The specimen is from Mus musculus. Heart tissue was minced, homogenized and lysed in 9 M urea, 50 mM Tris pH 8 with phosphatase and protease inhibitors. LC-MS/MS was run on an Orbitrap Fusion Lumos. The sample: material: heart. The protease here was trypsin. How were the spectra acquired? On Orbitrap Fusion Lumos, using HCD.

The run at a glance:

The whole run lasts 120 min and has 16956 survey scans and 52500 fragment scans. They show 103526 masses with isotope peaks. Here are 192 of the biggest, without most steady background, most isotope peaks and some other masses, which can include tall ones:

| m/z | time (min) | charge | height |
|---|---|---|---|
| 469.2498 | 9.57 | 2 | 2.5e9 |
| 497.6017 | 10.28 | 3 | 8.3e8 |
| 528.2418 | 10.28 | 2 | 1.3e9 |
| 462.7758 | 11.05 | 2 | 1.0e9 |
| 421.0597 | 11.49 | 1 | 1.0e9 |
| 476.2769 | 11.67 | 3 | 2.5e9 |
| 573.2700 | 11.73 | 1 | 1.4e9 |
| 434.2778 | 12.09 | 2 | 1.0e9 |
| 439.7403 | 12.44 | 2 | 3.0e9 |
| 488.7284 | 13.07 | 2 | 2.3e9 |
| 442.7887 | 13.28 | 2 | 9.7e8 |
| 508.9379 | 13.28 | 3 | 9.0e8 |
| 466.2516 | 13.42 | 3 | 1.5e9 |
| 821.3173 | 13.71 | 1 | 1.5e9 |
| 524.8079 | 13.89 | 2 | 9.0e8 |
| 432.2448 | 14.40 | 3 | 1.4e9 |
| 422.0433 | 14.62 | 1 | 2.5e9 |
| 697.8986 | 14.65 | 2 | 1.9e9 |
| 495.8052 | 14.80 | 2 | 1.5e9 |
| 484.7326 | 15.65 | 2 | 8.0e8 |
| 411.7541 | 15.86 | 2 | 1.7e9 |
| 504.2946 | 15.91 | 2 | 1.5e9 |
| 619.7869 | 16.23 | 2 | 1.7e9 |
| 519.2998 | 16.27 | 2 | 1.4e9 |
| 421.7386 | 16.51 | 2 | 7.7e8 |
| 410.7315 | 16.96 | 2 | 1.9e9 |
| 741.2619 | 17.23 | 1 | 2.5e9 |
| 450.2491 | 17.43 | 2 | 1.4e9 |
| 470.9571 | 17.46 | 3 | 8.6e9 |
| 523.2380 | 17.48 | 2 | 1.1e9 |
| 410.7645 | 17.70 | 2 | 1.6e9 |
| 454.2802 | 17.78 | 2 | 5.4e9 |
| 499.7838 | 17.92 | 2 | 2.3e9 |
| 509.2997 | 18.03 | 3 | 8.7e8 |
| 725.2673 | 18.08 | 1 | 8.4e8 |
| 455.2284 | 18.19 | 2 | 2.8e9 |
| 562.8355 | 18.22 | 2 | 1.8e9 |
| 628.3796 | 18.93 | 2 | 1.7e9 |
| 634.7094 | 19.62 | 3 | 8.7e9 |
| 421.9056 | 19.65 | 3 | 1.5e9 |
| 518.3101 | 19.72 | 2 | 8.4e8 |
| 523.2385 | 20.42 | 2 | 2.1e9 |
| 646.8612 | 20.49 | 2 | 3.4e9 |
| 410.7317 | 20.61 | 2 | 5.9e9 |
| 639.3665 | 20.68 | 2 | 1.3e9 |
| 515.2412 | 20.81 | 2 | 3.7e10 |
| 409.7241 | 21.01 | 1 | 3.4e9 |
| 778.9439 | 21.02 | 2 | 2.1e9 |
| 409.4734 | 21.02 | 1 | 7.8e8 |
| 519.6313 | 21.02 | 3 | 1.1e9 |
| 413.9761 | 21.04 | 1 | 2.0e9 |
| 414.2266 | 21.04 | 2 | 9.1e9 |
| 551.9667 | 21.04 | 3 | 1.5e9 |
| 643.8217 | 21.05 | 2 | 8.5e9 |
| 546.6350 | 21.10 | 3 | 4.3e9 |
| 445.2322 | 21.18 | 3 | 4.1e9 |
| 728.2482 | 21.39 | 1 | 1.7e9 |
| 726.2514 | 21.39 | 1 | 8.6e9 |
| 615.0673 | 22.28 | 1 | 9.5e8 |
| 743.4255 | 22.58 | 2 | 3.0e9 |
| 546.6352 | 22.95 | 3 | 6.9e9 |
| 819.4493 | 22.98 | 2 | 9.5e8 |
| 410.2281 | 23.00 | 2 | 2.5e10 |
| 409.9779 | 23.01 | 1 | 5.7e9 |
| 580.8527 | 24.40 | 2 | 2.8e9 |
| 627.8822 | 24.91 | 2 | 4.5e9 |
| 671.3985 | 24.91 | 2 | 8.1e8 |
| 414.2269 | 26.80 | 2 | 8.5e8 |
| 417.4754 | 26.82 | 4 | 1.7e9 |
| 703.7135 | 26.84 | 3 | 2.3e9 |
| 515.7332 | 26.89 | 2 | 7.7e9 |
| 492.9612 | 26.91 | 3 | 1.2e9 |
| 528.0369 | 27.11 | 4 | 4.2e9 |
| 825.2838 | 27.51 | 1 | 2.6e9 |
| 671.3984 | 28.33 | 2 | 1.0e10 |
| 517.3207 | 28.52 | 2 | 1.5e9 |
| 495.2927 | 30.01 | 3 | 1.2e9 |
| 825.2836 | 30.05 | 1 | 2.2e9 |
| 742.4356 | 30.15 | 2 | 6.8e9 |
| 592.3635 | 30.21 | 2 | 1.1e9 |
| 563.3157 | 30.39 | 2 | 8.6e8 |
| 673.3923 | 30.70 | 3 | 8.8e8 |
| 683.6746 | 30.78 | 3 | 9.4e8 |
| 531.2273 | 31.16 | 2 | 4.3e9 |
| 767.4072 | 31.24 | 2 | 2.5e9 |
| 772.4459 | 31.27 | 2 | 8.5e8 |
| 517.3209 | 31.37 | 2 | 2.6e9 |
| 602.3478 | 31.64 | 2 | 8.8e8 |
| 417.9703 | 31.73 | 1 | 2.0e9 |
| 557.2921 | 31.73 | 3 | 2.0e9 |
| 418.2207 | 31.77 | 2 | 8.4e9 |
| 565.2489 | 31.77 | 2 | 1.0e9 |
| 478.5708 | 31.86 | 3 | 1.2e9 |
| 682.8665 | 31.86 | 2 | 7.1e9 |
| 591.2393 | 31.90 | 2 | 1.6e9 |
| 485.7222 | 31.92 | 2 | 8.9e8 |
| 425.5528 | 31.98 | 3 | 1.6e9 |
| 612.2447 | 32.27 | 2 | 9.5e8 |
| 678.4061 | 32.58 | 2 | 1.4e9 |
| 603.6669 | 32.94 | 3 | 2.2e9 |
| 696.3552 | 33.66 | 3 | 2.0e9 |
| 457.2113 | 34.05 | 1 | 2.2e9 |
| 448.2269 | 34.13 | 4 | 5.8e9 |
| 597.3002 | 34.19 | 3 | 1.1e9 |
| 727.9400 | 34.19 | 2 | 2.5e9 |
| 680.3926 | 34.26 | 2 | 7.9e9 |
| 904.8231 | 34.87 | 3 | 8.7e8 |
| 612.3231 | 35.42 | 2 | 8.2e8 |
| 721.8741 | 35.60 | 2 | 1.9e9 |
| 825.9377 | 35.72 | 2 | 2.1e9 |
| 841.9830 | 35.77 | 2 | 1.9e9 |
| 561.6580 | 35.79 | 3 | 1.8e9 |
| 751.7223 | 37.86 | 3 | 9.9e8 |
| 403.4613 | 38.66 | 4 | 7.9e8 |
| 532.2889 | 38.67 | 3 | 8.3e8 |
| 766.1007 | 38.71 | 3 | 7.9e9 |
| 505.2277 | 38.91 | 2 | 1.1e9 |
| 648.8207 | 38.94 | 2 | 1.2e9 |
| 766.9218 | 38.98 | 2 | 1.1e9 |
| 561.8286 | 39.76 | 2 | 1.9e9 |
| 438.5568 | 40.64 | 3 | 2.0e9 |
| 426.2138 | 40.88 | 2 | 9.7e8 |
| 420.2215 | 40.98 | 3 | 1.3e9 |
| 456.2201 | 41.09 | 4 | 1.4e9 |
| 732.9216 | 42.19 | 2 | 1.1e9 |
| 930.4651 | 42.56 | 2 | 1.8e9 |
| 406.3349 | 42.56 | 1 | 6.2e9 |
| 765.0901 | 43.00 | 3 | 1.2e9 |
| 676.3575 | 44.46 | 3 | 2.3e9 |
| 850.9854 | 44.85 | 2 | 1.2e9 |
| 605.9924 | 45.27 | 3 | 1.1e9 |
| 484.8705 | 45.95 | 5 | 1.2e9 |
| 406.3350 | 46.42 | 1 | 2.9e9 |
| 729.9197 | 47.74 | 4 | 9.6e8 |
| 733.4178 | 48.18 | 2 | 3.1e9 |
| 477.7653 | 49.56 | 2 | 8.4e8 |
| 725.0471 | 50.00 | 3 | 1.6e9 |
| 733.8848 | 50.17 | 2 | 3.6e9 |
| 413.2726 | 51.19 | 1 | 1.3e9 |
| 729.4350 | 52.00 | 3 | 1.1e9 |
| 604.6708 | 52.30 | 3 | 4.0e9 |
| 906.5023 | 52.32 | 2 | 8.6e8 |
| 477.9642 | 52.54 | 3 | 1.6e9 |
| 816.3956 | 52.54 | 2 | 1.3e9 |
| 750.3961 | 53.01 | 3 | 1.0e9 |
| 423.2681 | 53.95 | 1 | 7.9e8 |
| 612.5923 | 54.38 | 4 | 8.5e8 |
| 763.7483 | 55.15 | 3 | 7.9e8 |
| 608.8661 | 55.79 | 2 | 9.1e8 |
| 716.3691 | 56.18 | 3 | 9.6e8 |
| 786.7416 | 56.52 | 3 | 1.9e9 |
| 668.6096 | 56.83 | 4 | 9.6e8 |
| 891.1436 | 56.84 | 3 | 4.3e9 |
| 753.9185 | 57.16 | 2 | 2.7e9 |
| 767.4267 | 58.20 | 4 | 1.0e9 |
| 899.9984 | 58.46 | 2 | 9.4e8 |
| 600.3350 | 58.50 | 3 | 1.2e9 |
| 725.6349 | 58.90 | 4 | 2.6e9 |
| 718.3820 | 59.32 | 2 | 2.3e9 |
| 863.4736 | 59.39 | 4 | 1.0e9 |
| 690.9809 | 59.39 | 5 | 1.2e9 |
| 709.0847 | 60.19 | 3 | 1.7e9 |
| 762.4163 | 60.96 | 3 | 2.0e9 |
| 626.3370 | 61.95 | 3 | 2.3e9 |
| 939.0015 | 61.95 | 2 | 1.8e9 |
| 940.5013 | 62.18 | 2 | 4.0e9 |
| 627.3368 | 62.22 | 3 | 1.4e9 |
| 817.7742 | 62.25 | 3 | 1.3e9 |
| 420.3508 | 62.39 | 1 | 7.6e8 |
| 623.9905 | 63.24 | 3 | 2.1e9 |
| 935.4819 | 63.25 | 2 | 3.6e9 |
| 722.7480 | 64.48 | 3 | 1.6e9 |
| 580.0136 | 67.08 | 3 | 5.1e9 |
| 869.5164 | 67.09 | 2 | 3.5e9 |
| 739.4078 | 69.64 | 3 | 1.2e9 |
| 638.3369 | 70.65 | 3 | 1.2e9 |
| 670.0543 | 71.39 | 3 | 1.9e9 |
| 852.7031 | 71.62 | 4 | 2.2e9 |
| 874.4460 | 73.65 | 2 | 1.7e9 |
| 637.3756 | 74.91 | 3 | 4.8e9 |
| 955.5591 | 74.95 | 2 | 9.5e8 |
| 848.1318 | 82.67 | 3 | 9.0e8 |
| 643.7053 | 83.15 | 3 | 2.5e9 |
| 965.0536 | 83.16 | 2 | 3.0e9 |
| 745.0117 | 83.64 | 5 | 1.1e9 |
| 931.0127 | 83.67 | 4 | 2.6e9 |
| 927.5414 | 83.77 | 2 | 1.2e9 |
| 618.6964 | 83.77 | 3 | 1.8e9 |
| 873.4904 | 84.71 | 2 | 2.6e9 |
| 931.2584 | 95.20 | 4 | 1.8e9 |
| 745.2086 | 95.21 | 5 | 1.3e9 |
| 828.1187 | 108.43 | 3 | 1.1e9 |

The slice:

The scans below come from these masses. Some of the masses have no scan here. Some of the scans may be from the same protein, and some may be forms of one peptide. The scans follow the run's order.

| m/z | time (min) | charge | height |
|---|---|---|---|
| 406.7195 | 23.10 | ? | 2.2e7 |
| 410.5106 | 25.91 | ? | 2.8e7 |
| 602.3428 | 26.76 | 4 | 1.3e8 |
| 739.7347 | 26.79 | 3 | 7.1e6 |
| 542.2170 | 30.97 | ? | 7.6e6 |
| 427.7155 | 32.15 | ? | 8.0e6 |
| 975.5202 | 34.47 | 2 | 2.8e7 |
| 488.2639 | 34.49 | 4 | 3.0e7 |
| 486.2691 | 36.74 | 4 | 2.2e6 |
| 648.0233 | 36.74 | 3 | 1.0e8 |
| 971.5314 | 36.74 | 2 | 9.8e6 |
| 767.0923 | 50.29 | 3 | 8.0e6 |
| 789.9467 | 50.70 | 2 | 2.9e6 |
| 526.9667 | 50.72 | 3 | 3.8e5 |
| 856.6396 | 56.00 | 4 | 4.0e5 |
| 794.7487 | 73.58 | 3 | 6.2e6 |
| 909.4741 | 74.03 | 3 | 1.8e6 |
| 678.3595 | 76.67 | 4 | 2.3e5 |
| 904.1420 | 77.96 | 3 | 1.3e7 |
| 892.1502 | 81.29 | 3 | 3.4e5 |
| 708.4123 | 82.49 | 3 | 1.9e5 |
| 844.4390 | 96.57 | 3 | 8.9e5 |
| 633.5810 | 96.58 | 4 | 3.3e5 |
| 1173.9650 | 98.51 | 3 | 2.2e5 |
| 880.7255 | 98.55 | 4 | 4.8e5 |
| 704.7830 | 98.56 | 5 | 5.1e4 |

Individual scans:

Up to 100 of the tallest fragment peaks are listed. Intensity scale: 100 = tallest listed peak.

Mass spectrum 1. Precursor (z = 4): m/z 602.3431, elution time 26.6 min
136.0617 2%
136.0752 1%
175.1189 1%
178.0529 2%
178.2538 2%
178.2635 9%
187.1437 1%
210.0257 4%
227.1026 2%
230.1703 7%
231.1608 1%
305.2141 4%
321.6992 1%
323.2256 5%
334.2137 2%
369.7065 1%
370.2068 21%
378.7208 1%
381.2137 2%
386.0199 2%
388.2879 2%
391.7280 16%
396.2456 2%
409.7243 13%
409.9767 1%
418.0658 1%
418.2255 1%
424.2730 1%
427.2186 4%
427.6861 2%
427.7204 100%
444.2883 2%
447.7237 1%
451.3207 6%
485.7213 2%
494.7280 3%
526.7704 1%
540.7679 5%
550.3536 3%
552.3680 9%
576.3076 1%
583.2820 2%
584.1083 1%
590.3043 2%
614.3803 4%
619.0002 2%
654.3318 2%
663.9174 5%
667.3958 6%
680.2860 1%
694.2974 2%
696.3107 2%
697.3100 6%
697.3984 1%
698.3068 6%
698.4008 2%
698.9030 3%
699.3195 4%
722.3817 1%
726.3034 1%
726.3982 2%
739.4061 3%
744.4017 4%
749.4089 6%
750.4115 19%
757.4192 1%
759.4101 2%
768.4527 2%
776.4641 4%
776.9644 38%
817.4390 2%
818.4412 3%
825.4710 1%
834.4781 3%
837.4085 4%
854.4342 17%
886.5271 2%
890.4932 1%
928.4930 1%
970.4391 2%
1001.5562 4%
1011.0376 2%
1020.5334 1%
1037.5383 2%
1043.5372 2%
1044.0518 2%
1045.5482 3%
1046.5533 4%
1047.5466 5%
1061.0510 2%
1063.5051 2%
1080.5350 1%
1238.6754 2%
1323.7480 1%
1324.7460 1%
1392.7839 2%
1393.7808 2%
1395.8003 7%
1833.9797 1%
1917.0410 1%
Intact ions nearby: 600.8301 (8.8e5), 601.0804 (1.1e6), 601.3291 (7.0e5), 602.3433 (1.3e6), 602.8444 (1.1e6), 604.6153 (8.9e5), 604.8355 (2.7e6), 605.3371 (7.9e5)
Candidate: [+304.2071]-RYDDPEVQK[+304.2071]DTK[+304.2071]
Confidence: 99%
From: Stress-70 protein, mitochondrial (Hspa9, P38647)
Ions assigned: 136.0752 [Imm-Y] | 227.1026 [internal PE] | 231.1608 [b1++] | 305.2141 [cleaved tag] | 370.2068 [b3++] | 427.7204 [b4++] | 451.3207 [y1] | 540.7679 [b6++] | 550.3536 [y4++] | 552.3680 [y2] | 590.3043 [b7++] | 614.3803 [y5++] | 619.0002 [b10+++] | 654.3318 [b8++] | 663.9174 [y6++] | 667.3958 [y3] | 722.3817 [b3-NH3] | 739.4061 [b3] | 768.4527 [y8-NH3++] | 776.9644 [y8++] | 825.4710 [y9-H2O++] | 834.4781 [y9++] | 837.4085 [b4-NH3] | 854.4342 [b4] | 886.5271 [internal PEVQK[+304.2071]] | 1001.5562 [internal PEVQK[+304.2071]D] | 1063.5051 [b6-NH3] | 1080.5350 [b6]

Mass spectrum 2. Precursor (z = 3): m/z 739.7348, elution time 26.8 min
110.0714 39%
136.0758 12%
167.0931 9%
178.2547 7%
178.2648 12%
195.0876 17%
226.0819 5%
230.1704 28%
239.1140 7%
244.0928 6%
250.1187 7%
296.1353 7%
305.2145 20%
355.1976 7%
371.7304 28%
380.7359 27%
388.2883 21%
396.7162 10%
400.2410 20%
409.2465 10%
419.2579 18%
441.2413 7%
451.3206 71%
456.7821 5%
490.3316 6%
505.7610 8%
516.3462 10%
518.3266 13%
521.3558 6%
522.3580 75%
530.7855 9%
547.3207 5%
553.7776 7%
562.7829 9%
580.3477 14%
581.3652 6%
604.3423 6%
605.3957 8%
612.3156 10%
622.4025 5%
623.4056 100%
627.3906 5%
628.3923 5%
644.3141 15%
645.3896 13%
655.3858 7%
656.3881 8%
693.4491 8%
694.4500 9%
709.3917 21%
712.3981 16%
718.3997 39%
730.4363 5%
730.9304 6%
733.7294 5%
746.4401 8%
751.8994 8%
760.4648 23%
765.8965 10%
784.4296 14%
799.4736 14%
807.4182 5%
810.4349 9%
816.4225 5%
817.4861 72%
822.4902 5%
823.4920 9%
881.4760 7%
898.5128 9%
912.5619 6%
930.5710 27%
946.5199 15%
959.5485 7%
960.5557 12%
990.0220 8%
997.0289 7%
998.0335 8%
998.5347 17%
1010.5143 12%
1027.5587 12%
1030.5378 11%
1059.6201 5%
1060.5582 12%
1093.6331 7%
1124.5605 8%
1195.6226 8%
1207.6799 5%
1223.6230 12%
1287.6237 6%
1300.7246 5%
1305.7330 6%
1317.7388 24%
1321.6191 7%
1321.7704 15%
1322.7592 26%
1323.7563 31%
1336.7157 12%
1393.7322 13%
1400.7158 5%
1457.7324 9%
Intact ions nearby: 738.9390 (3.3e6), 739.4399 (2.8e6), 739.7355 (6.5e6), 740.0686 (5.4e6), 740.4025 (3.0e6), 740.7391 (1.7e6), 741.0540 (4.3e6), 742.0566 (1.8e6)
Candidate: M[+15.9949]K[+304.2071]ETAENYLGHTAK[+304.2071]
Confidence: 99%
From: Stress-70 protein, mitochondrial (Hspa9, P38647)
Ions assigned: 110.0714 [Imm-H] | 136.0758 [Imm-Y] | 167.0931 [internal GH-CO] | 195.0876 [internal GH] | 226.0819 [internal EN-H2O] | 239.1140 [internal HT] | 244.0928 [internal EN] | 296.1353 [internal GHT] | 305.2145 [cleaved tag] | 355.1976 [b3++] | 371.7304 [y4-H2O++] | 380.7359 [y4++] | 396.7162 [b4-H2O++] | 400.2410 [y5-H2O++] | 409.2465 [y5++] | 441.2413 [b5++] | 451.3206 [y1] | 456.7821 [y6-H2O++] | 505.7610 [b6++] | 516.3462 [b2-CH4SO] | 522.3580 [y2] | 547.3207 [y7++] | 553.7776 [b7-H2O++] | 562.7829 [b7++] | 580.3477 [b2] | 604.3423 [y8++] | 605.3957 [y3-H2O] | 623.4056 [y3] | 644.3141 [b8++] | 645.3896 [b3-CH4SO] | 709.3917 [b3] | 718.3997 [precursor-CH4SO+++] | 733.7294 [precursor-H2O+++] | 746.4401 [b4-CH4SO] | 760.4648 [y4] | 799.4736 [y5-H2O] | 810.4349 [b4] | 817.4861 [y5] | 881.4760 [b5] | 912.5619 [y6-H2O] | 930.5710 [y6] | 946.5199 [b6-CH4SO] | 1010.5143 [b6] | 1060.5582 [b7-CH4SO] | 1093.6331 [y7] | 1124.5605 [b7] | 1207.6799 [y8] | 1223.6230 [b8-CH4SO] | 1287.6237 [b8] | 1336.7157 [y9] | 1393.7322 [b10-CH4SO] | 1400.7158 [b9] | 1457.7324 [b10]

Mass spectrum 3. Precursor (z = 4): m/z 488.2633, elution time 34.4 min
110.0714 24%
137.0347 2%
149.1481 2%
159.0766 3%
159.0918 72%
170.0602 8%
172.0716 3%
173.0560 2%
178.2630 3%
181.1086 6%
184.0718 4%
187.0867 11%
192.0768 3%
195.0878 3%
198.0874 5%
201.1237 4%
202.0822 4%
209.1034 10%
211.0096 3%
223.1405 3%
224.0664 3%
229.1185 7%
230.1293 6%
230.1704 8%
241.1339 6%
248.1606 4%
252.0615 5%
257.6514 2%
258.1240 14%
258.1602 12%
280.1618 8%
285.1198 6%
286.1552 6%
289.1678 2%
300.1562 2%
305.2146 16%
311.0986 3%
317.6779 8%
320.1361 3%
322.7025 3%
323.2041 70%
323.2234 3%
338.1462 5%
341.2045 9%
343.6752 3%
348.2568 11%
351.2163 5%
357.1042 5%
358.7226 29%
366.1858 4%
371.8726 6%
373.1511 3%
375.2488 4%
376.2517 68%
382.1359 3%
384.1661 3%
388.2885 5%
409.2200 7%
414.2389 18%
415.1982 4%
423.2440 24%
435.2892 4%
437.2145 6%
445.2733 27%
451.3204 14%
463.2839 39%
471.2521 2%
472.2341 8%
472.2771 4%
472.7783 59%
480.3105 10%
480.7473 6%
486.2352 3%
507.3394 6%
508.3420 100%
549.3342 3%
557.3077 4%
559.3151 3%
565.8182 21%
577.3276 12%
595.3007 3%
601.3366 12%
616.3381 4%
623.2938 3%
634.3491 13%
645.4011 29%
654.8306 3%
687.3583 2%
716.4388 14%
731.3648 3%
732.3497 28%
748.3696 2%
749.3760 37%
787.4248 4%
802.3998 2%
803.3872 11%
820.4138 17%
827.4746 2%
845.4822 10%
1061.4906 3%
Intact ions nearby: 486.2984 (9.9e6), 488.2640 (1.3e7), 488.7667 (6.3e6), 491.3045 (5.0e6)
Candidate: [+304.2071]-ASNGDAWVEAHGK[+304.2071]
Confidence: 99%
From: Stress-70 protein, mitochondrial (Hspa9, P38647)
Ions assigned: 110.0714 [Imm-H] | 159.0918 [Imm-W] | 172.0716 [internal NG] | 173.0560 [internal GD] | 181.1086 [internal AH-CO] | 184.0718 [internal SN-H2O] | 195.0878 [internal HG] | 201.1237 [internal VE-CO] | 202.0822 [internal SN] | 209.1034 [internal AH] | 229.1185 [internal VE] | 230.1293 [internal AW-CO] | 258.1240 [internal AW] | 258.1602 [internal WV-CO] | 286.1552 [internal WV] | 300.1562 [internal VEA] | 305.2146 [cleaved tag] | 320.1361 [internal EAH-H2O] | 323.2041 [y3++] | 338.1462 [internal EAH] | 348.2568 [a1] | 358.7226 [y4++] | 373.1511 [internal DAW] | 376.2517 [b1] | 414.2389 [y5-H2O++] | 415.1982 [internal WVE] | 423.2440 [y5++] | 435.2892 [a2] | 437.2145 [internal VEAH] | 445.2733 [b2-H2O] | 451.3204 [y1] | 463.2839 [b2] | 472.7783 [y6++] | 486.2352 [internal AWVE] | 508.3420 [y2] | 549.3342 [a3] | 557.3077 [y7-NH3++] | 559.3151 [b3-H2O] | 565.8182 [y7++] | 577.3276 [b3] | 601.3366 [y8++] | 616.3381 [b4-H2O] | 634.3491 [b4] | 645.4011 [y3] | 687.3583 [y10++] | 716.4388 [y4] | 731.3648 [b5-H2O] | 732.3497 [b5-NH3] | 749.3760 [b5] | 802.3998 [b6-H2O] | 803.3872 [b6-NH3] | 820.4138 [b6] | 827.4746 [y5-H2O] | 845.4822 [y5]

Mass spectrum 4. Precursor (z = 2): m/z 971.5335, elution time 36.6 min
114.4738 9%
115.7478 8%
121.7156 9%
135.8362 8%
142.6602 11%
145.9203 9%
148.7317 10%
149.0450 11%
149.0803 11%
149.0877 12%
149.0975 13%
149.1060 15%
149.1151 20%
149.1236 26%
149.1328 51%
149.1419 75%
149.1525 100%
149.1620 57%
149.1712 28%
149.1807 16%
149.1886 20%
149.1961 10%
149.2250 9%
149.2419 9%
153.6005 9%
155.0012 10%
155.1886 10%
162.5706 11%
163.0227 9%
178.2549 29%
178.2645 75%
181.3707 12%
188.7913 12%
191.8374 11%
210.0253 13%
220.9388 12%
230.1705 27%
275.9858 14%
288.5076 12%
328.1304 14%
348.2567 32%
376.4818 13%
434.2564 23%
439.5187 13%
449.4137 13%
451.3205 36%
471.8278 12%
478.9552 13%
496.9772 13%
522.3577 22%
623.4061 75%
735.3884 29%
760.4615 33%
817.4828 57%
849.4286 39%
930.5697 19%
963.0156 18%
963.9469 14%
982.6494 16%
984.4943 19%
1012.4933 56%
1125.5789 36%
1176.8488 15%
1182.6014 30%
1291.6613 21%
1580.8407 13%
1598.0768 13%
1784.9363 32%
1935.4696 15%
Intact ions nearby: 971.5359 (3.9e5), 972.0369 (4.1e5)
Against scan 2, the neutral mass is about 275.13 Da lighter. Shared peaks include that scan's y1, y2, y3, y4, y5 and y6. Moved by the same mass: scan 2's b3 to 434.2564 (b1 here), b6 to 735.3884 (b4 here), b7 to 849.4286 (b5 here), b8 to 1012.4933 (b6 here), b9 to 1125.5789 (b7 here).
Candidate: [+304.2071]-ETAENYLGHTAK[+304.2071]
Confidence: 99%
From: Stress-70 protein, mitochondrial (Hspa9, P38647)
Ions assigned: 434.2564 [b1] | 451.3205 [y1] | 522.3577 [y2] | 623.4061 [y3] | 735.3884 [b4] | 760.4615 [y4] | 817.4828 [y5] | 849.4286 [b5] | 930.5697 [y6] | 963.0156 [precursor-NH3++] | 984.4943 [a6] | 1012.4933 [b6] | 1125.5789 [b7] | 1182.6014 [b8]

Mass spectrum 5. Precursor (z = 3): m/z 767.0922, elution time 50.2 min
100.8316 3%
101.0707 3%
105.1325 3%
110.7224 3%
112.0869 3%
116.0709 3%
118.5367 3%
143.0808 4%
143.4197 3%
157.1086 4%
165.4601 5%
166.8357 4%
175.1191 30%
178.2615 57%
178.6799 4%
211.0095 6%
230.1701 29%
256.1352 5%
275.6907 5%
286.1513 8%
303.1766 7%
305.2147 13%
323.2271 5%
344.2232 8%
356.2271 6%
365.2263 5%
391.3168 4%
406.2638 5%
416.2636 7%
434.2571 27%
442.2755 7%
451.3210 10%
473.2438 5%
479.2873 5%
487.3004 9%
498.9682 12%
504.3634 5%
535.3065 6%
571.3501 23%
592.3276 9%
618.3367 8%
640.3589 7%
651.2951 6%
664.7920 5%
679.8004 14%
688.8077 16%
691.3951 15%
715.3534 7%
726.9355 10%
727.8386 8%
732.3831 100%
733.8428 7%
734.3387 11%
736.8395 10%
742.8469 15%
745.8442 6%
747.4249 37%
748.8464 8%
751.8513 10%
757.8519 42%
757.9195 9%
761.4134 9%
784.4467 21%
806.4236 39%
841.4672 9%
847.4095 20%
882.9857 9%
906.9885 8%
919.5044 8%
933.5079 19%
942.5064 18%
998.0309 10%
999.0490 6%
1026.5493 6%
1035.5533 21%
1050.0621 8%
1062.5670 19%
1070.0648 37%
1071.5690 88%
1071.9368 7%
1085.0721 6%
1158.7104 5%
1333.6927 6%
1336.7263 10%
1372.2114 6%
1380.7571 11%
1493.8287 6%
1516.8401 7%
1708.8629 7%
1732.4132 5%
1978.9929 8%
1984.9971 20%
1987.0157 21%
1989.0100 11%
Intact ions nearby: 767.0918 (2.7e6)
Candidate: [+304.2071]-ETGVDLTK[+304.2071]DNMALQR
Confidence: 99%
From: Stress-70 protein, mitochondrial (Hspa9, P38647)
Ions assigned: 101.0707 [Imm-Q] | 112.0869 [Imm-R-NH3] | 157.1086 [y1-H2O] | 175.1191 [y1] | 286.1513 [y2-NH3] | 303.1766 [y2] | 305.2147 [cleaved tag] | 406.2638 [a1] | 416.2636 [y3] | 434.2571 [b1] | 487.3004 [y4] | 535.3065 [b2] | 592.3276 [b3] | 618.3367 [y5] | 640.3589 [y8++] | 691.3951 [b4] | 715.3534 [y6-NH3] | 726.9355 [b8++] | 732.3831 [y6] | 747.4249 [y10++] | 761.4134 [precursor-NH3+++] | 784.4467 [b9++] | 806.4236 [b5] | 841.4672 [b10++] | 847.4095 [y7] | 882.9857 [y13++] | 906.9885 [b11++] | 919.5044 [b6] | 933.5079 [y14++] | 942.5064 [b12++] | 999.0490 [b13++] | 1380.7571 [y9]

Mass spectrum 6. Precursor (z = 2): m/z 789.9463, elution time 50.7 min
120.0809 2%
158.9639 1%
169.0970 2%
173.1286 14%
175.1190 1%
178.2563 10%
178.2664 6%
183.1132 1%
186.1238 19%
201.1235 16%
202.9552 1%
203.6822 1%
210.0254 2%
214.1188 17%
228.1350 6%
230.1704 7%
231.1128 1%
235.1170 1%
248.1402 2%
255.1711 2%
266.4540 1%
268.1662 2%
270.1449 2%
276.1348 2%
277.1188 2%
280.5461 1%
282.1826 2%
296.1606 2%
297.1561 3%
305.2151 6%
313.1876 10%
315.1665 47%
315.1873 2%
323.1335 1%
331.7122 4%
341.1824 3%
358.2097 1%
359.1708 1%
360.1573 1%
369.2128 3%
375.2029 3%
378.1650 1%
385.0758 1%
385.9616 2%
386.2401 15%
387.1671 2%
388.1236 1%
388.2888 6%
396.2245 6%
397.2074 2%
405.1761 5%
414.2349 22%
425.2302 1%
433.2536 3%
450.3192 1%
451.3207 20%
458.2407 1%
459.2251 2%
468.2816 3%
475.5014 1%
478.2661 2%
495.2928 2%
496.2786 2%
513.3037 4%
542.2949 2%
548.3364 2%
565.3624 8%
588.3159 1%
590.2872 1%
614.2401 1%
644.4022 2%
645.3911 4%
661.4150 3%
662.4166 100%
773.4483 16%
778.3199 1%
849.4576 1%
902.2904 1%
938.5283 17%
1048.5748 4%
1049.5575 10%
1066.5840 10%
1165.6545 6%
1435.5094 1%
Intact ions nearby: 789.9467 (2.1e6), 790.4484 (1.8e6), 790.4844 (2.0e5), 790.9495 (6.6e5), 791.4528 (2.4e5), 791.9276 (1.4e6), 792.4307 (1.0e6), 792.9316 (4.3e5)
Candidate: TVNVVQFEPNK[+304.2071]
Confidence: 99%
From: Glycine--tRNA ligase (Gars1, Q9CZD3)
Ions assigned: 120.0809 [Imm-F] | 173.1286 [a2] | 183.1132 [b2-H2O] | 186.1238 [internal VN-CO] | 201.1235 [b2] | 214.1188 [internal VN] | 228.1350 [internal VQ] | 248.1402 [internal QF-CO] | 276.1348 [internal QF] | 277.1188 [internal FE] | 297.1561 [b3-H2O] | 305.2151 [cleaved tag] | 313.1876 [internal VNV] | 315.1665 [b3] | 375.2029 [internal VQF] | 386.2401 [a4] | 387.1671 [internal QFE-H2O] | 396.2245 [b4-H2O] | 397.2074 [b4-NH3] | 405.1761 [internal QFE] | 414.2349 [b4] | 451.3207 [y1] | 495.2928 [b5-H2O] | 496.2786 [b5-NH3] | 513.3037 [b5] | 548.3364 [y2-NH3] | 565.3624 [y2] | 644.4022 [y3-H2O] | 645.3911 [y3-NH3] | 662.4166 [y3] | 773.4483 [y4-H2O] | 938.5283 [y5] | 1048.5748 [y6-H2O] | 1049.5575 [y6-NH3] | 1066.5840 [y6] | 1165.6545 [y7]

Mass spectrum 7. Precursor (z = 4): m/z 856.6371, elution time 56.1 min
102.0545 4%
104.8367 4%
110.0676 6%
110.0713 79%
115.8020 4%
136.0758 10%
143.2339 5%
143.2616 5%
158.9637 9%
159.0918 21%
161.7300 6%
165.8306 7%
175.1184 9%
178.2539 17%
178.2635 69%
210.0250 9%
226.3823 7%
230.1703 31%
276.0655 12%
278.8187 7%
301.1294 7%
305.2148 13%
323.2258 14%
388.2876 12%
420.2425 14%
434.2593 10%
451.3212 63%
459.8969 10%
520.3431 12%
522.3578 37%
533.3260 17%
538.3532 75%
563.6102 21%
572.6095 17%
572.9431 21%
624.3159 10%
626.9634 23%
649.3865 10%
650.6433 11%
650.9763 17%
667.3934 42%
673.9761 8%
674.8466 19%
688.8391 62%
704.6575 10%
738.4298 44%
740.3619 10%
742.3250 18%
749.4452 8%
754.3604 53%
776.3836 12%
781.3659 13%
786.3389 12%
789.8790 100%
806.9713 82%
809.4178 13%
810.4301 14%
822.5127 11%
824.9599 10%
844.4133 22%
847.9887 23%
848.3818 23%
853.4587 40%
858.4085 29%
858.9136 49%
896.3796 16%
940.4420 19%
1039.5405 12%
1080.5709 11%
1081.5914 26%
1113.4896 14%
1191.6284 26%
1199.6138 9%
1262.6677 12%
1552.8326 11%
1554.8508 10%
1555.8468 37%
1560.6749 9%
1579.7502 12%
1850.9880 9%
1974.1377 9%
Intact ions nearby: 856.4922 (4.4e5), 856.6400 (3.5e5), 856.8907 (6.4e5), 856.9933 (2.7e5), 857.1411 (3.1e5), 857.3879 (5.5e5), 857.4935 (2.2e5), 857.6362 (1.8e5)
Candidate: [+304.2071]-FRQHMENEMAHYAC[+57.0215]DC[+57.0215]WDAESK[+304.2071]
Confidence: 99%
From: Glycine--tRNA ligase (Gars1, Q9CZD3)
Ions assigned: 102.0545 [Imm-E] | 110.0713 [Imm-H] | 136.0758 [Imm-Y] | 159.0918 [Imm-W] | 276.0655 [internal C[+57.0215]D] | 301.1294 [internal HY] | 305.2148 [cleaved tag] | 451.3212 [y1] | 520.3431 [y2-H2O] | 538.3532 [y2] | 572.6095 [b11+++] | 572.9431 [b11+++ M+1] | 624.3159 [b7++] | 626.9634 [b12+++] | 649.3865 [y3-H2O] | 650.6433 [b13+++] | 650.9763 [b13+++ M+1] | 667.3934 [y3] | 688.8391 [b8++] | 738.4298 [y4] | 742.3250 [b15+++] | 754.3604 [b9++] | 781.3659 [b10-NH3++] | 789.8790 [b10++] | 853.4587 [y5] | 858.4085 [b11++] | 858.9136 [b11++ M+1] | 1039.5405 [y6]

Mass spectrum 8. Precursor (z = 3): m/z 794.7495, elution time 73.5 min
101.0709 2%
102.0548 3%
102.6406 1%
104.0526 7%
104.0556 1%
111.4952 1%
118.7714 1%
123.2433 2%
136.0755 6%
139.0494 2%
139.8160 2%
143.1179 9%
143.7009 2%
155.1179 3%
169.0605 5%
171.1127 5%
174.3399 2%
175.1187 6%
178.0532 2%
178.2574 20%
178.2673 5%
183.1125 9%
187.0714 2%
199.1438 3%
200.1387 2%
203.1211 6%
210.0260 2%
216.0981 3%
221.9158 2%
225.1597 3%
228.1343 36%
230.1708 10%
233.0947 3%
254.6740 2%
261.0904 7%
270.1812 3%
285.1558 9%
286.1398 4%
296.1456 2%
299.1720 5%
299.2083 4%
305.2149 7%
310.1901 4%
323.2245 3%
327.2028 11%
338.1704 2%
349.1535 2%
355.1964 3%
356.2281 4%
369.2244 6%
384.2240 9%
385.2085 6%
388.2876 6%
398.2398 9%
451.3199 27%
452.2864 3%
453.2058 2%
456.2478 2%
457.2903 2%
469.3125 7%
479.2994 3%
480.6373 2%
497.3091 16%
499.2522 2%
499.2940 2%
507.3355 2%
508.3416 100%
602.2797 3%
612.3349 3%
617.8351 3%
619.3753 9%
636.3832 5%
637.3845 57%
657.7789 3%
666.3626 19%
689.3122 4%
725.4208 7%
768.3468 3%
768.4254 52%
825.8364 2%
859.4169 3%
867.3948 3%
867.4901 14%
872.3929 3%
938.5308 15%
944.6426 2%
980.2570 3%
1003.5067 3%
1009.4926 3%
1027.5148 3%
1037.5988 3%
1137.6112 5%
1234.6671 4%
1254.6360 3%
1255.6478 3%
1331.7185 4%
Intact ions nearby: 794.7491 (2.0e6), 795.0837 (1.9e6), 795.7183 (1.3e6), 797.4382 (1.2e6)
Candidate: GAVVGIDLGTTNSC[+57.0215]VAVMEGK[+304.2071]
Confidence: 99%
From: Stress-70 protein, mitochondrial (Hspa9, P38647)
Ions assigned: 101.0709 [a2] | 102.0548 [Imm-E] | 104.0526 [Imm-M] | 143.1179 [internal AV-CO] | 169.0605 [internal EG-H2O] | 171.1127 [internal AV] | 187.0714 [internal EG] | 199.1438 [internal VV] | 200.1387 [a3] | 216.0981 [internal TN] | 228.1343 [b3] | 233.0947 [internal ME-CO] | 254.6740 [y2++] | 261.0904 [internal ME] | 270.1812 [internal AVV] | 286.1398 [internal GID] | 299.2083 [a4] | 305.2149 [cleaved tag] | 310.1901 [y3-H2O++] | 327.2028 [b4] | 356.2281 [a5] | 384.2240 [b5] | 385.2085 [internal VGID] | 451.3199 [y1] | 469.3125 [a6] | 479.2994 [b6-H2O] | 497.3091 [b6] | 508.3416 [y2] | 612.3349 [b7] | 619.3753 [y3-H2O] | 637.3845 [y3] | 725.4208 [b8] | 768.4254 [y4] | 867.4901 [y5] | 938.5308 [y6] | 1037.5988 [y7]

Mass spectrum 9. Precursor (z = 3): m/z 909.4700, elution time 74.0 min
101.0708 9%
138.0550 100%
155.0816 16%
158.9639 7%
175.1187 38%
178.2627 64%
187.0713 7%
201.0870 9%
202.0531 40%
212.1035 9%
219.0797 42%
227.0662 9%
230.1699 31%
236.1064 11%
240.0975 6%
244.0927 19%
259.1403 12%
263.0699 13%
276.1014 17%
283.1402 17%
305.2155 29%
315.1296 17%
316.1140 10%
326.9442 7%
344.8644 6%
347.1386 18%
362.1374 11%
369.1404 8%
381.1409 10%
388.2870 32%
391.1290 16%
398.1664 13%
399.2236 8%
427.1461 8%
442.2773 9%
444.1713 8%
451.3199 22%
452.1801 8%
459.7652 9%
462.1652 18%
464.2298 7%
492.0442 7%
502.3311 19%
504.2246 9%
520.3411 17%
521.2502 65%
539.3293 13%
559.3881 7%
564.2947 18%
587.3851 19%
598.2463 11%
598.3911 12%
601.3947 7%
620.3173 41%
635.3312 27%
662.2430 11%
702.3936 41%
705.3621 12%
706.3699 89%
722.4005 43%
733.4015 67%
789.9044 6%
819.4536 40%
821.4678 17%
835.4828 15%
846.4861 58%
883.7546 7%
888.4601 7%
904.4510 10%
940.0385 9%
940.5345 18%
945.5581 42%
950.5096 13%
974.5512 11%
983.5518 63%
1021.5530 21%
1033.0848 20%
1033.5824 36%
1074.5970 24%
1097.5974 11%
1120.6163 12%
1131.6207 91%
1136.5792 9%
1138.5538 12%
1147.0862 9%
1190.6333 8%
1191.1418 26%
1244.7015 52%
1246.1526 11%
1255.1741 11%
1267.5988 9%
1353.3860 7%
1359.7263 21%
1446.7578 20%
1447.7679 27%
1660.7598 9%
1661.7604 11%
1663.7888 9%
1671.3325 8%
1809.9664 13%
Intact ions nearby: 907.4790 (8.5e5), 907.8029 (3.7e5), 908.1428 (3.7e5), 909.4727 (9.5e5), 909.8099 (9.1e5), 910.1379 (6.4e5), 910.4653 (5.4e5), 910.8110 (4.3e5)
Candidate: AM[+15.9949]QDAEVSK[+304.2071]SDIGEVILVGGMTR
Confidence: 99%
From: Stress-70 protein, mitochondrial (Hspa9, P38647)
Ions assigned: 101.0708 [Imm-Q] | 155.0816 [b2-CH4SO] | 175.1187 [y1] | 219.0797 [b2] | 259.1403 [y2-NH3] | 283.1402 [b3-CH4SO] | 305.2155 [cleaved tag] | 315.1296 [internal QDA] | 316.1140 [internal DAE] | 347.1386 [b3] | 391.1290 [internal M[+15.9949]QD] | 398.1664 [b4-CH4SO] | 399.2236 [internal IGEV] | 444.1713 [internal QDAE] | 462.1652 [b4] | 464.2298 [y4] | 504.2246 [y5-NH3] | 521.2502 [y5] | 598.2463 [b6-CH4SO] | 620.3173 [y6] | 662.2430 [b6] | 722.4005 [internal SK[+304.2071]SD] | 733.4015 [y7] | 846.4861 [y8] | 940.0385 [y15++] | 940.5345 [y15++ M+1] | 945.5581 [y9] | 974.5512 [y16-H2O++] | 983.5518 [y16++] | 1033.0848 [y17++] | 1033.5824 [y17++ M+1] | 1074.5970 [y10] | 1097.5974 [y18++] | 1131.6207 [y11] | 1190.6333 [y20++] | 1244.7015 [y12] | 1246.1526 [y21-NH3++] | 1359.7263 [y13] | 1446.7578 [y14] | 1447.7679 [y14 M+1]

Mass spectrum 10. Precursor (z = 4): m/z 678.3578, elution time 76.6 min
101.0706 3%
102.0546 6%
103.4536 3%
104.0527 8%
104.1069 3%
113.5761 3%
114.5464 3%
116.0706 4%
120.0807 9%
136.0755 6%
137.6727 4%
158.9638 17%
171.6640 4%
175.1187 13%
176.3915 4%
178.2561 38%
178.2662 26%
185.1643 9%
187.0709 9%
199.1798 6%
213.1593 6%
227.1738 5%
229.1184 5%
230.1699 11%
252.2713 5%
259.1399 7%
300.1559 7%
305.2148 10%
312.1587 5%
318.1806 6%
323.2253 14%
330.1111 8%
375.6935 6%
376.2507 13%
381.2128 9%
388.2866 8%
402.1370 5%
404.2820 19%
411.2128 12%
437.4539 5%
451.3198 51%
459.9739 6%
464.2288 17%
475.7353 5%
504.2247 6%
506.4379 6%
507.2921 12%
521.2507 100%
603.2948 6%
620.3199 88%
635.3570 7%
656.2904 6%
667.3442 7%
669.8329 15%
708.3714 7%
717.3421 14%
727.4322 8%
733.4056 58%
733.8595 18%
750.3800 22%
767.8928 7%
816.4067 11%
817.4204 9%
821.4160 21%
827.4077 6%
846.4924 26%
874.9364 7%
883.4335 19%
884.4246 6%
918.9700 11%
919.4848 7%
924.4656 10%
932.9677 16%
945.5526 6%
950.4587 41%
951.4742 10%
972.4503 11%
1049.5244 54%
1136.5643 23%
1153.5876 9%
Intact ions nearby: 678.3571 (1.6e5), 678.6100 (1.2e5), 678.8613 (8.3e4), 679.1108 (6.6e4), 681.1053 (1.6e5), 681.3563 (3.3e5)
Compared with scan 9, the neutral mass is about 15.99 Da lighter. Recurring here: scan 9's y1, y4, y5, y6, y7, y8 and y9.
Candidate: AMQDAEVSK[+304.2071]SDIGEVILVGGMTR
Confidence: 90%
From: Stress-70 protein, mitochondrial (Hspa9, P38647)
Ions assigned: 101.0706 [Imm-Q] | 102.0546 [Imm-E] | 104.0527 [Imm-M] | 175.1187 [y1] | 259.1399 [y2-NH3] | 300.1559 [internal AEV] | 305.2148 [cleaved tag] | 464.2288 [y4] | 504.2247 [y5-NH3] | 521.2507 [y5] | 603.2948 [y6-NH3] | 620.3199 [y6] | 667.3442 [b10-H2O++] | 733.4056 [y7] | 733.8595 [b11++] | 846.4924 [y8] | 883.4335 [b14++] | 932.9677 [b15++] | 945.5526 [y9]

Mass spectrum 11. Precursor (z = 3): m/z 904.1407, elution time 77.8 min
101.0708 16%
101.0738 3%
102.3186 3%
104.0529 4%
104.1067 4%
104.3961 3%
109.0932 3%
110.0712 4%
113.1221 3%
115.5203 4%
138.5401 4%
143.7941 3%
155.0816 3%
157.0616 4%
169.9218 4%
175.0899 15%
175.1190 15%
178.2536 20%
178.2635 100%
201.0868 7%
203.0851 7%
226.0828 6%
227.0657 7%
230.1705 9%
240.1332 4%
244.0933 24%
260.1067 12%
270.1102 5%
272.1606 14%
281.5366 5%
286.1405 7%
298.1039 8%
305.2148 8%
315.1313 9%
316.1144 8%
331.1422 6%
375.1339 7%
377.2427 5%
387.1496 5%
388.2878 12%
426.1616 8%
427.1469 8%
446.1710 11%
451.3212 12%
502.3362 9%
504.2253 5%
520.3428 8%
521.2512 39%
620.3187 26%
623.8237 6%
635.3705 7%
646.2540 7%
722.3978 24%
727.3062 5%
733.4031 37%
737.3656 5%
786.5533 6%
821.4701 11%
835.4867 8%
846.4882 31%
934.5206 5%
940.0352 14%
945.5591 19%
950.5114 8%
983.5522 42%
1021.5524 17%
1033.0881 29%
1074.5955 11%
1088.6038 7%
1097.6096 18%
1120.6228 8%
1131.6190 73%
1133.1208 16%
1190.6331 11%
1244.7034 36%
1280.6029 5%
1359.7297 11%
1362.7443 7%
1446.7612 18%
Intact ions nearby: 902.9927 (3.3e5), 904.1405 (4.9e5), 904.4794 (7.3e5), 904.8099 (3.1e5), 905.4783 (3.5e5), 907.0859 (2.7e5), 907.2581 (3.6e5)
Same neutral mass as scan 10, in a different charge state. Shared peaks include that scan's y1, y5, y6, y7, y8 and y9.
Candidate: AMQDAEVSK[+304.2071]SDIGEVILVGGMTR
Confidence: 99%
From: Stress-70 protein, mitochondrial (Hspa9, P38647)
Ions assigned: 101.0708 [Imm-Q] | 104.0529 [Imm-M] | 175.0899 [a2] | 175.1190 [y1] | 201.0868 [internal AE] | 203.0851 [b2] | 244.0933 [internal QD] | 260.1067 [internal MQ] | 286.1405 [internal DIG] | 298.1039 [internal DAE-H2O] | 305.2148 [cleaved tag] | 315.1313 [internal QDA] | 316.1144 [internal DAE] | 331.1422 [b3] | 375.1339 [internal MQD] | 446.1710 [b4] | 504.2253 [y5-NH3] | 520.3428 [internal SK[+304.2071]] | 521.2512 [y5] | 620.3187 [y6] | 623.8237 [b9-H2O++] | 635.3705 [internal K[+304.2071]SD] | 646.2540 [b6] | 722.3978 [internal SK[+304.2071]SD] | 727.3062 [b7-H2O] | 733.4031 [y7] | 846.4882 [y8] | 940.0352 [y15++] | 945.5591 [y9] | 983.5522 [y16++] | 1033.0881 [y17++] | 1074.5955 [y10] | 1088.6038 [y18-H2O++] | 1097.6096 [y18++] | 1131.6190 [y11] | 1133.1208 [y19++] | 1190.6331 [y20++] | 1244.7034 [y12] | 1359.7297 [y13] | 1446.7612 [y14]

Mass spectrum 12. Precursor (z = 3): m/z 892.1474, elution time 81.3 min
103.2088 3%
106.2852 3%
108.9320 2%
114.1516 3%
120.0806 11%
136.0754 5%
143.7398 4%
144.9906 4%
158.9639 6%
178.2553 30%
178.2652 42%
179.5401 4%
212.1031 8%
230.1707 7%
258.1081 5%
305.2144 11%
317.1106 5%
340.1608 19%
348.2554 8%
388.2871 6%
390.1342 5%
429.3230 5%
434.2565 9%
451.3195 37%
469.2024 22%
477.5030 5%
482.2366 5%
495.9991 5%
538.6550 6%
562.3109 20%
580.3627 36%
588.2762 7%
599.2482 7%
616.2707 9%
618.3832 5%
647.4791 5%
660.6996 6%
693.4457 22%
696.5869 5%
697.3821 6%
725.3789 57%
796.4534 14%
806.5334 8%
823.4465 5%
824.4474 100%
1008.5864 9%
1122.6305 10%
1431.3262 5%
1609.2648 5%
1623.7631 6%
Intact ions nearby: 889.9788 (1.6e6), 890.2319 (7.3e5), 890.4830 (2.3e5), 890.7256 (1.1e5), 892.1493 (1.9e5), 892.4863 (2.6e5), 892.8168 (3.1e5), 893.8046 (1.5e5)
Candidate: [+304.2071]-EQYVPNQEFINSDLLEK[+304.2071]
Confidence: 99%
From: Arylamine N-acetyltransferase 2 (Nat2, P50295)
Ions assigned: 120.0806 [Imm-F] | 136.0754 [Imm-Y] | 212.1031 [internal PN] | 258.1081 [internal QE] | 305.2144 [cleaved tag] | 317.1106 [internal NSD] | 340.1608 [internal PNQ] | 434.2565 [b1] | 451.3195 [y1] | 469.2024 [internal PNQE] | 562.3109 [b2] | 580.3627 [y2] | 616.2707 [internal PNQEF] | 693.4457 [y3] | 697.3821 [a3] | 725.3789 [b3] | 796.4534 [a4] | 806.5334 [y4] | 824.4474 [b4] | 1008.5864 [y6] | 1122.6305 [y7]

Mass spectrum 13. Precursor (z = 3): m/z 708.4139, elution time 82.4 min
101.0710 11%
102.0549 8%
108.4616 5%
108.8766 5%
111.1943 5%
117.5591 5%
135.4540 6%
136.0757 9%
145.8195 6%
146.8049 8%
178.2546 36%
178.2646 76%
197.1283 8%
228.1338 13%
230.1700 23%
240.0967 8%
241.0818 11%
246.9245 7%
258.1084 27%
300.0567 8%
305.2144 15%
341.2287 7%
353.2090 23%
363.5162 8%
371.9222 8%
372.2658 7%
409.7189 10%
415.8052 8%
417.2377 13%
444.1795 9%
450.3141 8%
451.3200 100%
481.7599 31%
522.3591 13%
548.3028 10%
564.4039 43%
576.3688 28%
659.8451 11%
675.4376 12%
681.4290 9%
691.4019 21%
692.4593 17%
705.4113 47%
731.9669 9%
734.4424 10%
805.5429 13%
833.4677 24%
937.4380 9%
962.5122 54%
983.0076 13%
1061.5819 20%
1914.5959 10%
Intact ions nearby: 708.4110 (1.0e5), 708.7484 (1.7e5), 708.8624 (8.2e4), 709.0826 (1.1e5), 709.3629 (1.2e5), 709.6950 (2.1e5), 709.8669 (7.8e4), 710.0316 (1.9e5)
Candidate: [+304.2071]-GTLEQEVQELQLK[+304.2071]
Confidence: 99%
From: A-kinase anchor protein 9 (Akap9, Q70FJ1)
Ions assigned: 101.0710 [Imm-Q] | 102.0549 [Imm-E] | 305.2144 [cleaved tag] | 451.3200 [y1] | 564.4039 [y2] | 576.3688 [b3] | 675.4376 [y3-NH3] | 692.4593 [y3] | 705.4113 [b4] | 805.5429 [y4] | 833.4677 [b5] | 962.5122 [b6] | 1061.5819 [b7]

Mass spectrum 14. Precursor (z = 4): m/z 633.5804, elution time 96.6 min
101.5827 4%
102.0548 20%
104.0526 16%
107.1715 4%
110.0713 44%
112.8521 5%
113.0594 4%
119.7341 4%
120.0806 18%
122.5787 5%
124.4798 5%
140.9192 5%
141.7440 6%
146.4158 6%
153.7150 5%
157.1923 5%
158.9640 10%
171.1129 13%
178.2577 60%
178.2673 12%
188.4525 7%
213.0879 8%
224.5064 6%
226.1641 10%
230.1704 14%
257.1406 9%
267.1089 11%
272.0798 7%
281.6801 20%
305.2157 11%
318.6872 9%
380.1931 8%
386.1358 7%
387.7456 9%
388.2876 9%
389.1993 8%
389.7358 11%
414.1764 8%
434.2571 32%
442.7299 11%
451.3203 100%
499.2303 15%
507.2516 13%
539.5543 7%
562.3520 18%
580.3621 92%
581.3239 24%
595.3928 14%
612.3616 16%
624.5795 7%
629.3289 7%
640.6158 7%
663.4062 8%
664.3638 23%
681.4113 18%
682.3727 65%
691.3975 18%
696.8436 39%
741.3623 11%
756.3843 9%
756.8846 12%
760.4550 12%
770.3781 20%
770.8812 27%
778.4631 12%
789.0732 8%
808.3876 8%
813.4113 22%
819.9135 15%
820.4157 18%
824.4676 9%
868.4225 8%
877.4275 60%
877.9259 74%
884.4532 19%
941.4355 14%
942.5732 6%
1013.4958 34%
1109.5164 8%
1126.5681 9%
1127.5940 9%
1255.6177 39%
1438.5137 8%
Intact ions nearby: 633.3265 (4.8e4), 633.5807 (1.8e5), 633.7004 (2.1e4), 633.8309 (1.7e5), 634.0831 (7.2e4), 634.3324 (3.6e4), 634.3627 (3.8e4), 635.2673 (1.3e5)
Candidate: [+304.2071]-EFTMAEIEHFVDPTEK[+304.2071]
Confidence: 99%
From: Glycine--tRNA ligase (Gars1, Q9CZD3)
Ions assigned: 102.0548 [Imm-E] | 104.0526 [Imm-M] | 110.0713 [Imm-H] | 120.0806 [Imm-F] | 213.0879 [internal DP] | 226.1641 [y1++] | 267.1089 [internal EH] | 281.6801 [y2-H2O++] | 305.2157 [cleaved tag] | 380.1931 [internal IEH] | 389.7358 [y4++] | 414.1764 [internal EHF] | 434.2571 [b1] | 451.3203 [y1] | 499.2303 [internal HFVD] | 562.3520 [y2-H2O] | 580.3621 [y2] | 581.3239 [b2] | 629.3289 [precursor-NH3++++] | 663.4062 [y3-H2O] | 664.3638 [b3-H2O] | 681.4113 [y3] | 682.3727 [b3] | 696.8436 [b9++] | 760.4550 [y4-H2O] | 770.3781 [b10++] | 770.8812 [b10++ M+1] | 778.4631 [y4] | 813.4113 [b4] | 819.9135 [b11++] | 820.4157 [b11++ M+1] | 868.4225 [b12-H2O++] | 877.4275 [b12++] | 877.9259 [b12++ M+1] | 884.4532 [b5] | 1013.4958 [b6] | 1126.5681 [b7] | 1255.6177 [b8]

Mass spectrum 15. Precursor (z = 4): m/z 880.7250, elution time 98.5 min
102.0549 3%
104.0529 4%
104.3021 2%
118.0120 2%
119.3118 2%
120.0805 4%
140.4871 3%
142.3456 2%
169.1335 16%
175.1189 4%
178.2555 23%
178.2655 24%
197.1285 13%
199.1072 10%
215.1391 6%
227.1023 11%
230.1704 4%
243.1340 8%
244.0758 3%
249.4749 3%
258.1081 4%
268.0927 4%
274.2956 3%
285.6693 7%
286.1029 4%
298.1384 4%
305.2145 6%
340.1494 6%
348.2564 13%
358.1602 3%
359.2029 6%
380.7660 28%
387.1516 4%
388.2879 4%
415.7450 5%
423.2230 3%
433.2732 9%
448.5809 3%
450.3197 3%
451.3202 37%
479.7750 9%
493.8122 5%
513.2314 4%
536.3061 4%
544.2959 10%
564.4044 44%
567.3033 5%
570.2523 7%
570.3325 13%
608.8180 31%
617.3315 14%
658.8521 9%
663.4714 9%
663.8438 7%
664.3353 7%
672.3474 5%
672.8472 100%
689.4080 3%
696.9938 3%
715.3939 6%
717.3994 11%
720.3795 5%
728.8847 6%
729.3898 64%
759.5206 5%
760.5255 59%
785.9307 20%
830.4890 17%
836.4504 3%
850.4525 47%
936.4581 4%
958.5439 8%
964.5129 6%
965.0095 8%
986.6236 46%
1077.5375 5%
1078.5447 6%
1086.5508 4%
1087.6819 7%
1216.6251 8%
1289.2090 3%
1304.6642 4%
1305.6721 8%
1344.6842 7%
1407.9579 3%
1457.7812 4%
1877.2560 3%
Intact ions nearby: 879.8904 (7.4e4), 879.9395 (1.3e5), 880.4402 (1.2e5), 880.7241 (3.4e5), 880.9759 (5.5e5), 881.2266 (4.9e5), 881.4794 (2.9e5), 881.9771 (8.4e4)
Candidate: [+304.2071]-QHFIQEEQILEIDC[+57.0215]TMLTPEPVLK[+304.2071]
Confidence: 99%
From: Glycine--tRNA ligase (Gars1, Q9CZD3)
Ions assigned: 102.0549 [Imm-E] | 104.0529 [Imm-M] | 120.0805 [Imm-F] | 169.1335 [internal PV-CO] | 197.1285 [internal PV] | 199.1072 [internal TP] | 215.1391 [internal LT] | 227.1023 [internal PE] | 243.1340 [internal LE] | 258.1081 [internal QE] | 285.6693 [b2++] | 305.2145 [cleaved tag] | 340.1494 [internal EID-H2O] | 358.1602 [internal EID] | 359.2029 [b3++] | 380.7660 [y4++] | 387.1516 [internal QEE] | 415.7450 [b4++] | 423.2230 [internal PEPV] | 433.2732 [b1] | 451.3202 [y1] | 479.7750 [b5++] | 493.8122 [y6++] | 536.3061 [internal PEPVL] | 544.2959 [b6++] | 564.4044 [y2] | 570.3325 [b2] | 608.8180 [b7++] | 663.4714 [y3] | 663.8438 [b8-H2O++] | 664.3353 [b8-NH3++] | 672.8472 [b8++] | 689.4080 [a3] | 717.3994 [b3] | 720.3795 [b9-H2O++] | 729.3898 [b9++] | 760.5255 [y4] | 785.9307 [b10++] | 830.4890 [b4] | 850.4525 [b11++] | 958.5439 [b5] | 964.5129 [b13++] | 965.0095 [b13++ M+1] | 986.6236 [y6] | 1216.6251 [b7] | 1344.6842 [b8] | 1457.7812 [b9]

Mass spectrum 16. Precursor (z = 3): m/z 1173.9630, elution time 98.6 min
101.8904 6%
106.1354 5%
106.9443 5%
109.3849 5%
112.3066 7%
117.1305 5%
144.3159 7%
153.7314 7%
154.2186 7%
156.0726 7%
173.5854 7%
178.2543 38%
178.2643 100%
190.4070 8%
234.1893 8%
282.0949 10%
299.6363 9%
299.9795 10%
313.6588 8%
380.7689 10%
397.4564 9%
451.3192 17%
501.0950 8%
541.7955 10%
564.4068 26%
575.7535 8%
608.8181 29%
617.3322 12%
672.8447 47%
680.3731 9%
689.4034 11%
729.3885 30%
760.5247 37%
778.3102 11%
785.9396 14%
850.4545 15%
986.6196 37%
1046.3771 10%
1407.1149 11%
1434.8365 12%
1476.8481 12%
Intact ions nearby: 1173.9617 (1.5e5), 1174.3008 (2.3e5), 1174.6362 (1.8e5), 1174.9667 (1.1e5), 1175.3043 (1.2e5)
Same neutral mass as scan 15, at another charge and at about the same time. Shared peaks include that scan's b9++, b10++, b11++, y1, y2, y4, y4++ and y6.
Candidate: [+304.2071]-QHFIQEEQILEIDC[+57.0215]TMLTPEPVLK[+304.2071]
Confidence: 90%
From: Glycine--tRNA ligase (Gars1, Q9CZD3)
Ions assigned: 380.7689 [y4++] | 451.3192 [y1] | 564.4068 [y2] | 608.8181 [b7++] | 672.8447 [b8++] | 689.4034 [a3] | 729.3885 [b9++] | 760.5247 [y4] | 785.9396 [b10++] | 850.4545 [b11++] | 986.6196 [y6]

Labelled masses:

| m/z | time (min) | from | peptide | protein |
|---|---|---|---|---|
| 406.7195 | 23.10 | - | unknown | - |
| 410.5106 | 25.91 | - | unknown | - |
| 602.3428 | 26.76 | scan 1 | [+304.2071]-RYDDPEVQK[+304.2071]DTK[+304.2071] | Hspa9 |
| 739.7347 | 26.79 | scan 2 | M[+15.9949]K[+304.2071]ETAENYLGHTAK[+304.2071] | Hspa9 |
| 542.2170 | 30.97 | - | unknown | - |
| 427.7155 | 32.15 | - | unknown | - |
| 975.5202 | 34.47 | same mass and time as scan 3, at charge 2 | [+304.2071]-ASNGDAWVEAHGK[+304.2071] | Hspa9 |
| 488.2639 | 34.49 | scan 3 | [+304.2071]-ASNGDAWVEAHGK[+304.2071] | Hspa9 |
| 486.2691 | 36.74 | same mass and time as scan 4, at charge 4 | [+304.2071]-ETAENYLGHTAK[+304.2071] | Hspa9 |
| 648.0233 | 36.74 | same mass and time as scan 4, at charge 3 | [+304.2071]-ETAENYLGHTAK[+304.2071] | Hspa9 |
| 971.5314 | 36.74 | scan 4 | [+304.2071]-ETAENYLGHTAK[+304.2071] | Hspa9 |
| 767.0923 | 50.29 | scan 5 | [+304.2071]-ETGVDLTK[+304.2071]DNMALQR | Hspa9 |
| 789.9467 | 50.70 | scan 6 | TVNVVQFEPNK[+304.2071] | Gars1 |
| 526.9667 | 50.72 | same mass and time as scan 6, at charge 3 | TVNVVQFEPNK[+304.2071] | Gars1 |
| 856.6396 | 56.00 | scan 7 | [+304.2071]-FRQHMENEMAHYAC[+57.0215]DC[+57.0215]WDAESK[+304.2071] | Gars1 |
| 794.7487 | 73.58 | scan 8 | GAVVGIDLGTTNSC[+57.0215]VAVMEGK[+304.2071] | Hspa9 |
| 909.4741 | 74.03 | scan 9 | AM[+15.9949]QDAEVSK[+304.2071]SDIGEVILVGGMTR | Hspa9 |
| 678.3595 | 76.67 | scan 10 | AMQDAEVSK[+304.2071]SDIGEVILVGGMTR | Hspa9 |
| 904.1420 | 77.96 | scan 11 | AMQDAEVSK[+304.2071]SDIGEVILVGGMTR | Hspa9 |
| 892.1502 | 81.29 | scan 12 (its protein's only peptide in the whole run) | [+304.2071]-EQYVPNQEFINSDLLEK[+304.2071] | Nat2 (rests on one peptide) |
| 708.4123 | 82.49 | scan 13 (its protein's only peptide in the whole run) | [+304.2071]-GTLEQEVQELQLK[+304.2071] | Akap9 (rests on one peptide) |
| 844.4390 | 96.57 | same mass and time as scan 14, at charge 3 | [+304.2071]-EFTMAEIEHFVDPTEK[+304.2071] | Gars1 |
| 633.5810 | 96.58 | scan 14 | [+304.2071]-EFTMAEIEHFVDPTEK[+304.2071] | Gars1 |
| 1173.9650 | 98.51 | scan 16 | [+304.2071]-QHFIQEEQILEIDC[+57.0215]TMLTPEPVLK[+304.2071] | Gars1 |
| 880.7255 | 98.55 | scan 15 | [+304.2071]-QHFIQEEQILEIDC[+57.0215]TMLTPEPVLK[+304.2071] | Gars1 |
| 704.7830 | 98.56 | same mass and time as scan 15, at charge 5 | [+304.2071]-QHFIQEEQILEIDC[+57.0215]TMLTPEPVLK[+304.2071] | Gars1 |

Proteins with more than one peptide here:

- Scans 1, 2, 3, 4, 5, 8, 9, 10 and 11: 7 peptides of Stress-70 protein, mitochondrial (Hspa9, P38647). These scans cover residues 53-73, 127-138, 147-159, 174-187, 293-307 and 369-391 of its 679 residues.
- Scans 6, 7, 14, 15 and 16: 4 peptides of Glycine--tRNA ligase (Gars1, Q9CZD3). These scans cover residues 157-180, 335-350, 419-440 and 481-491 of its 729 residues.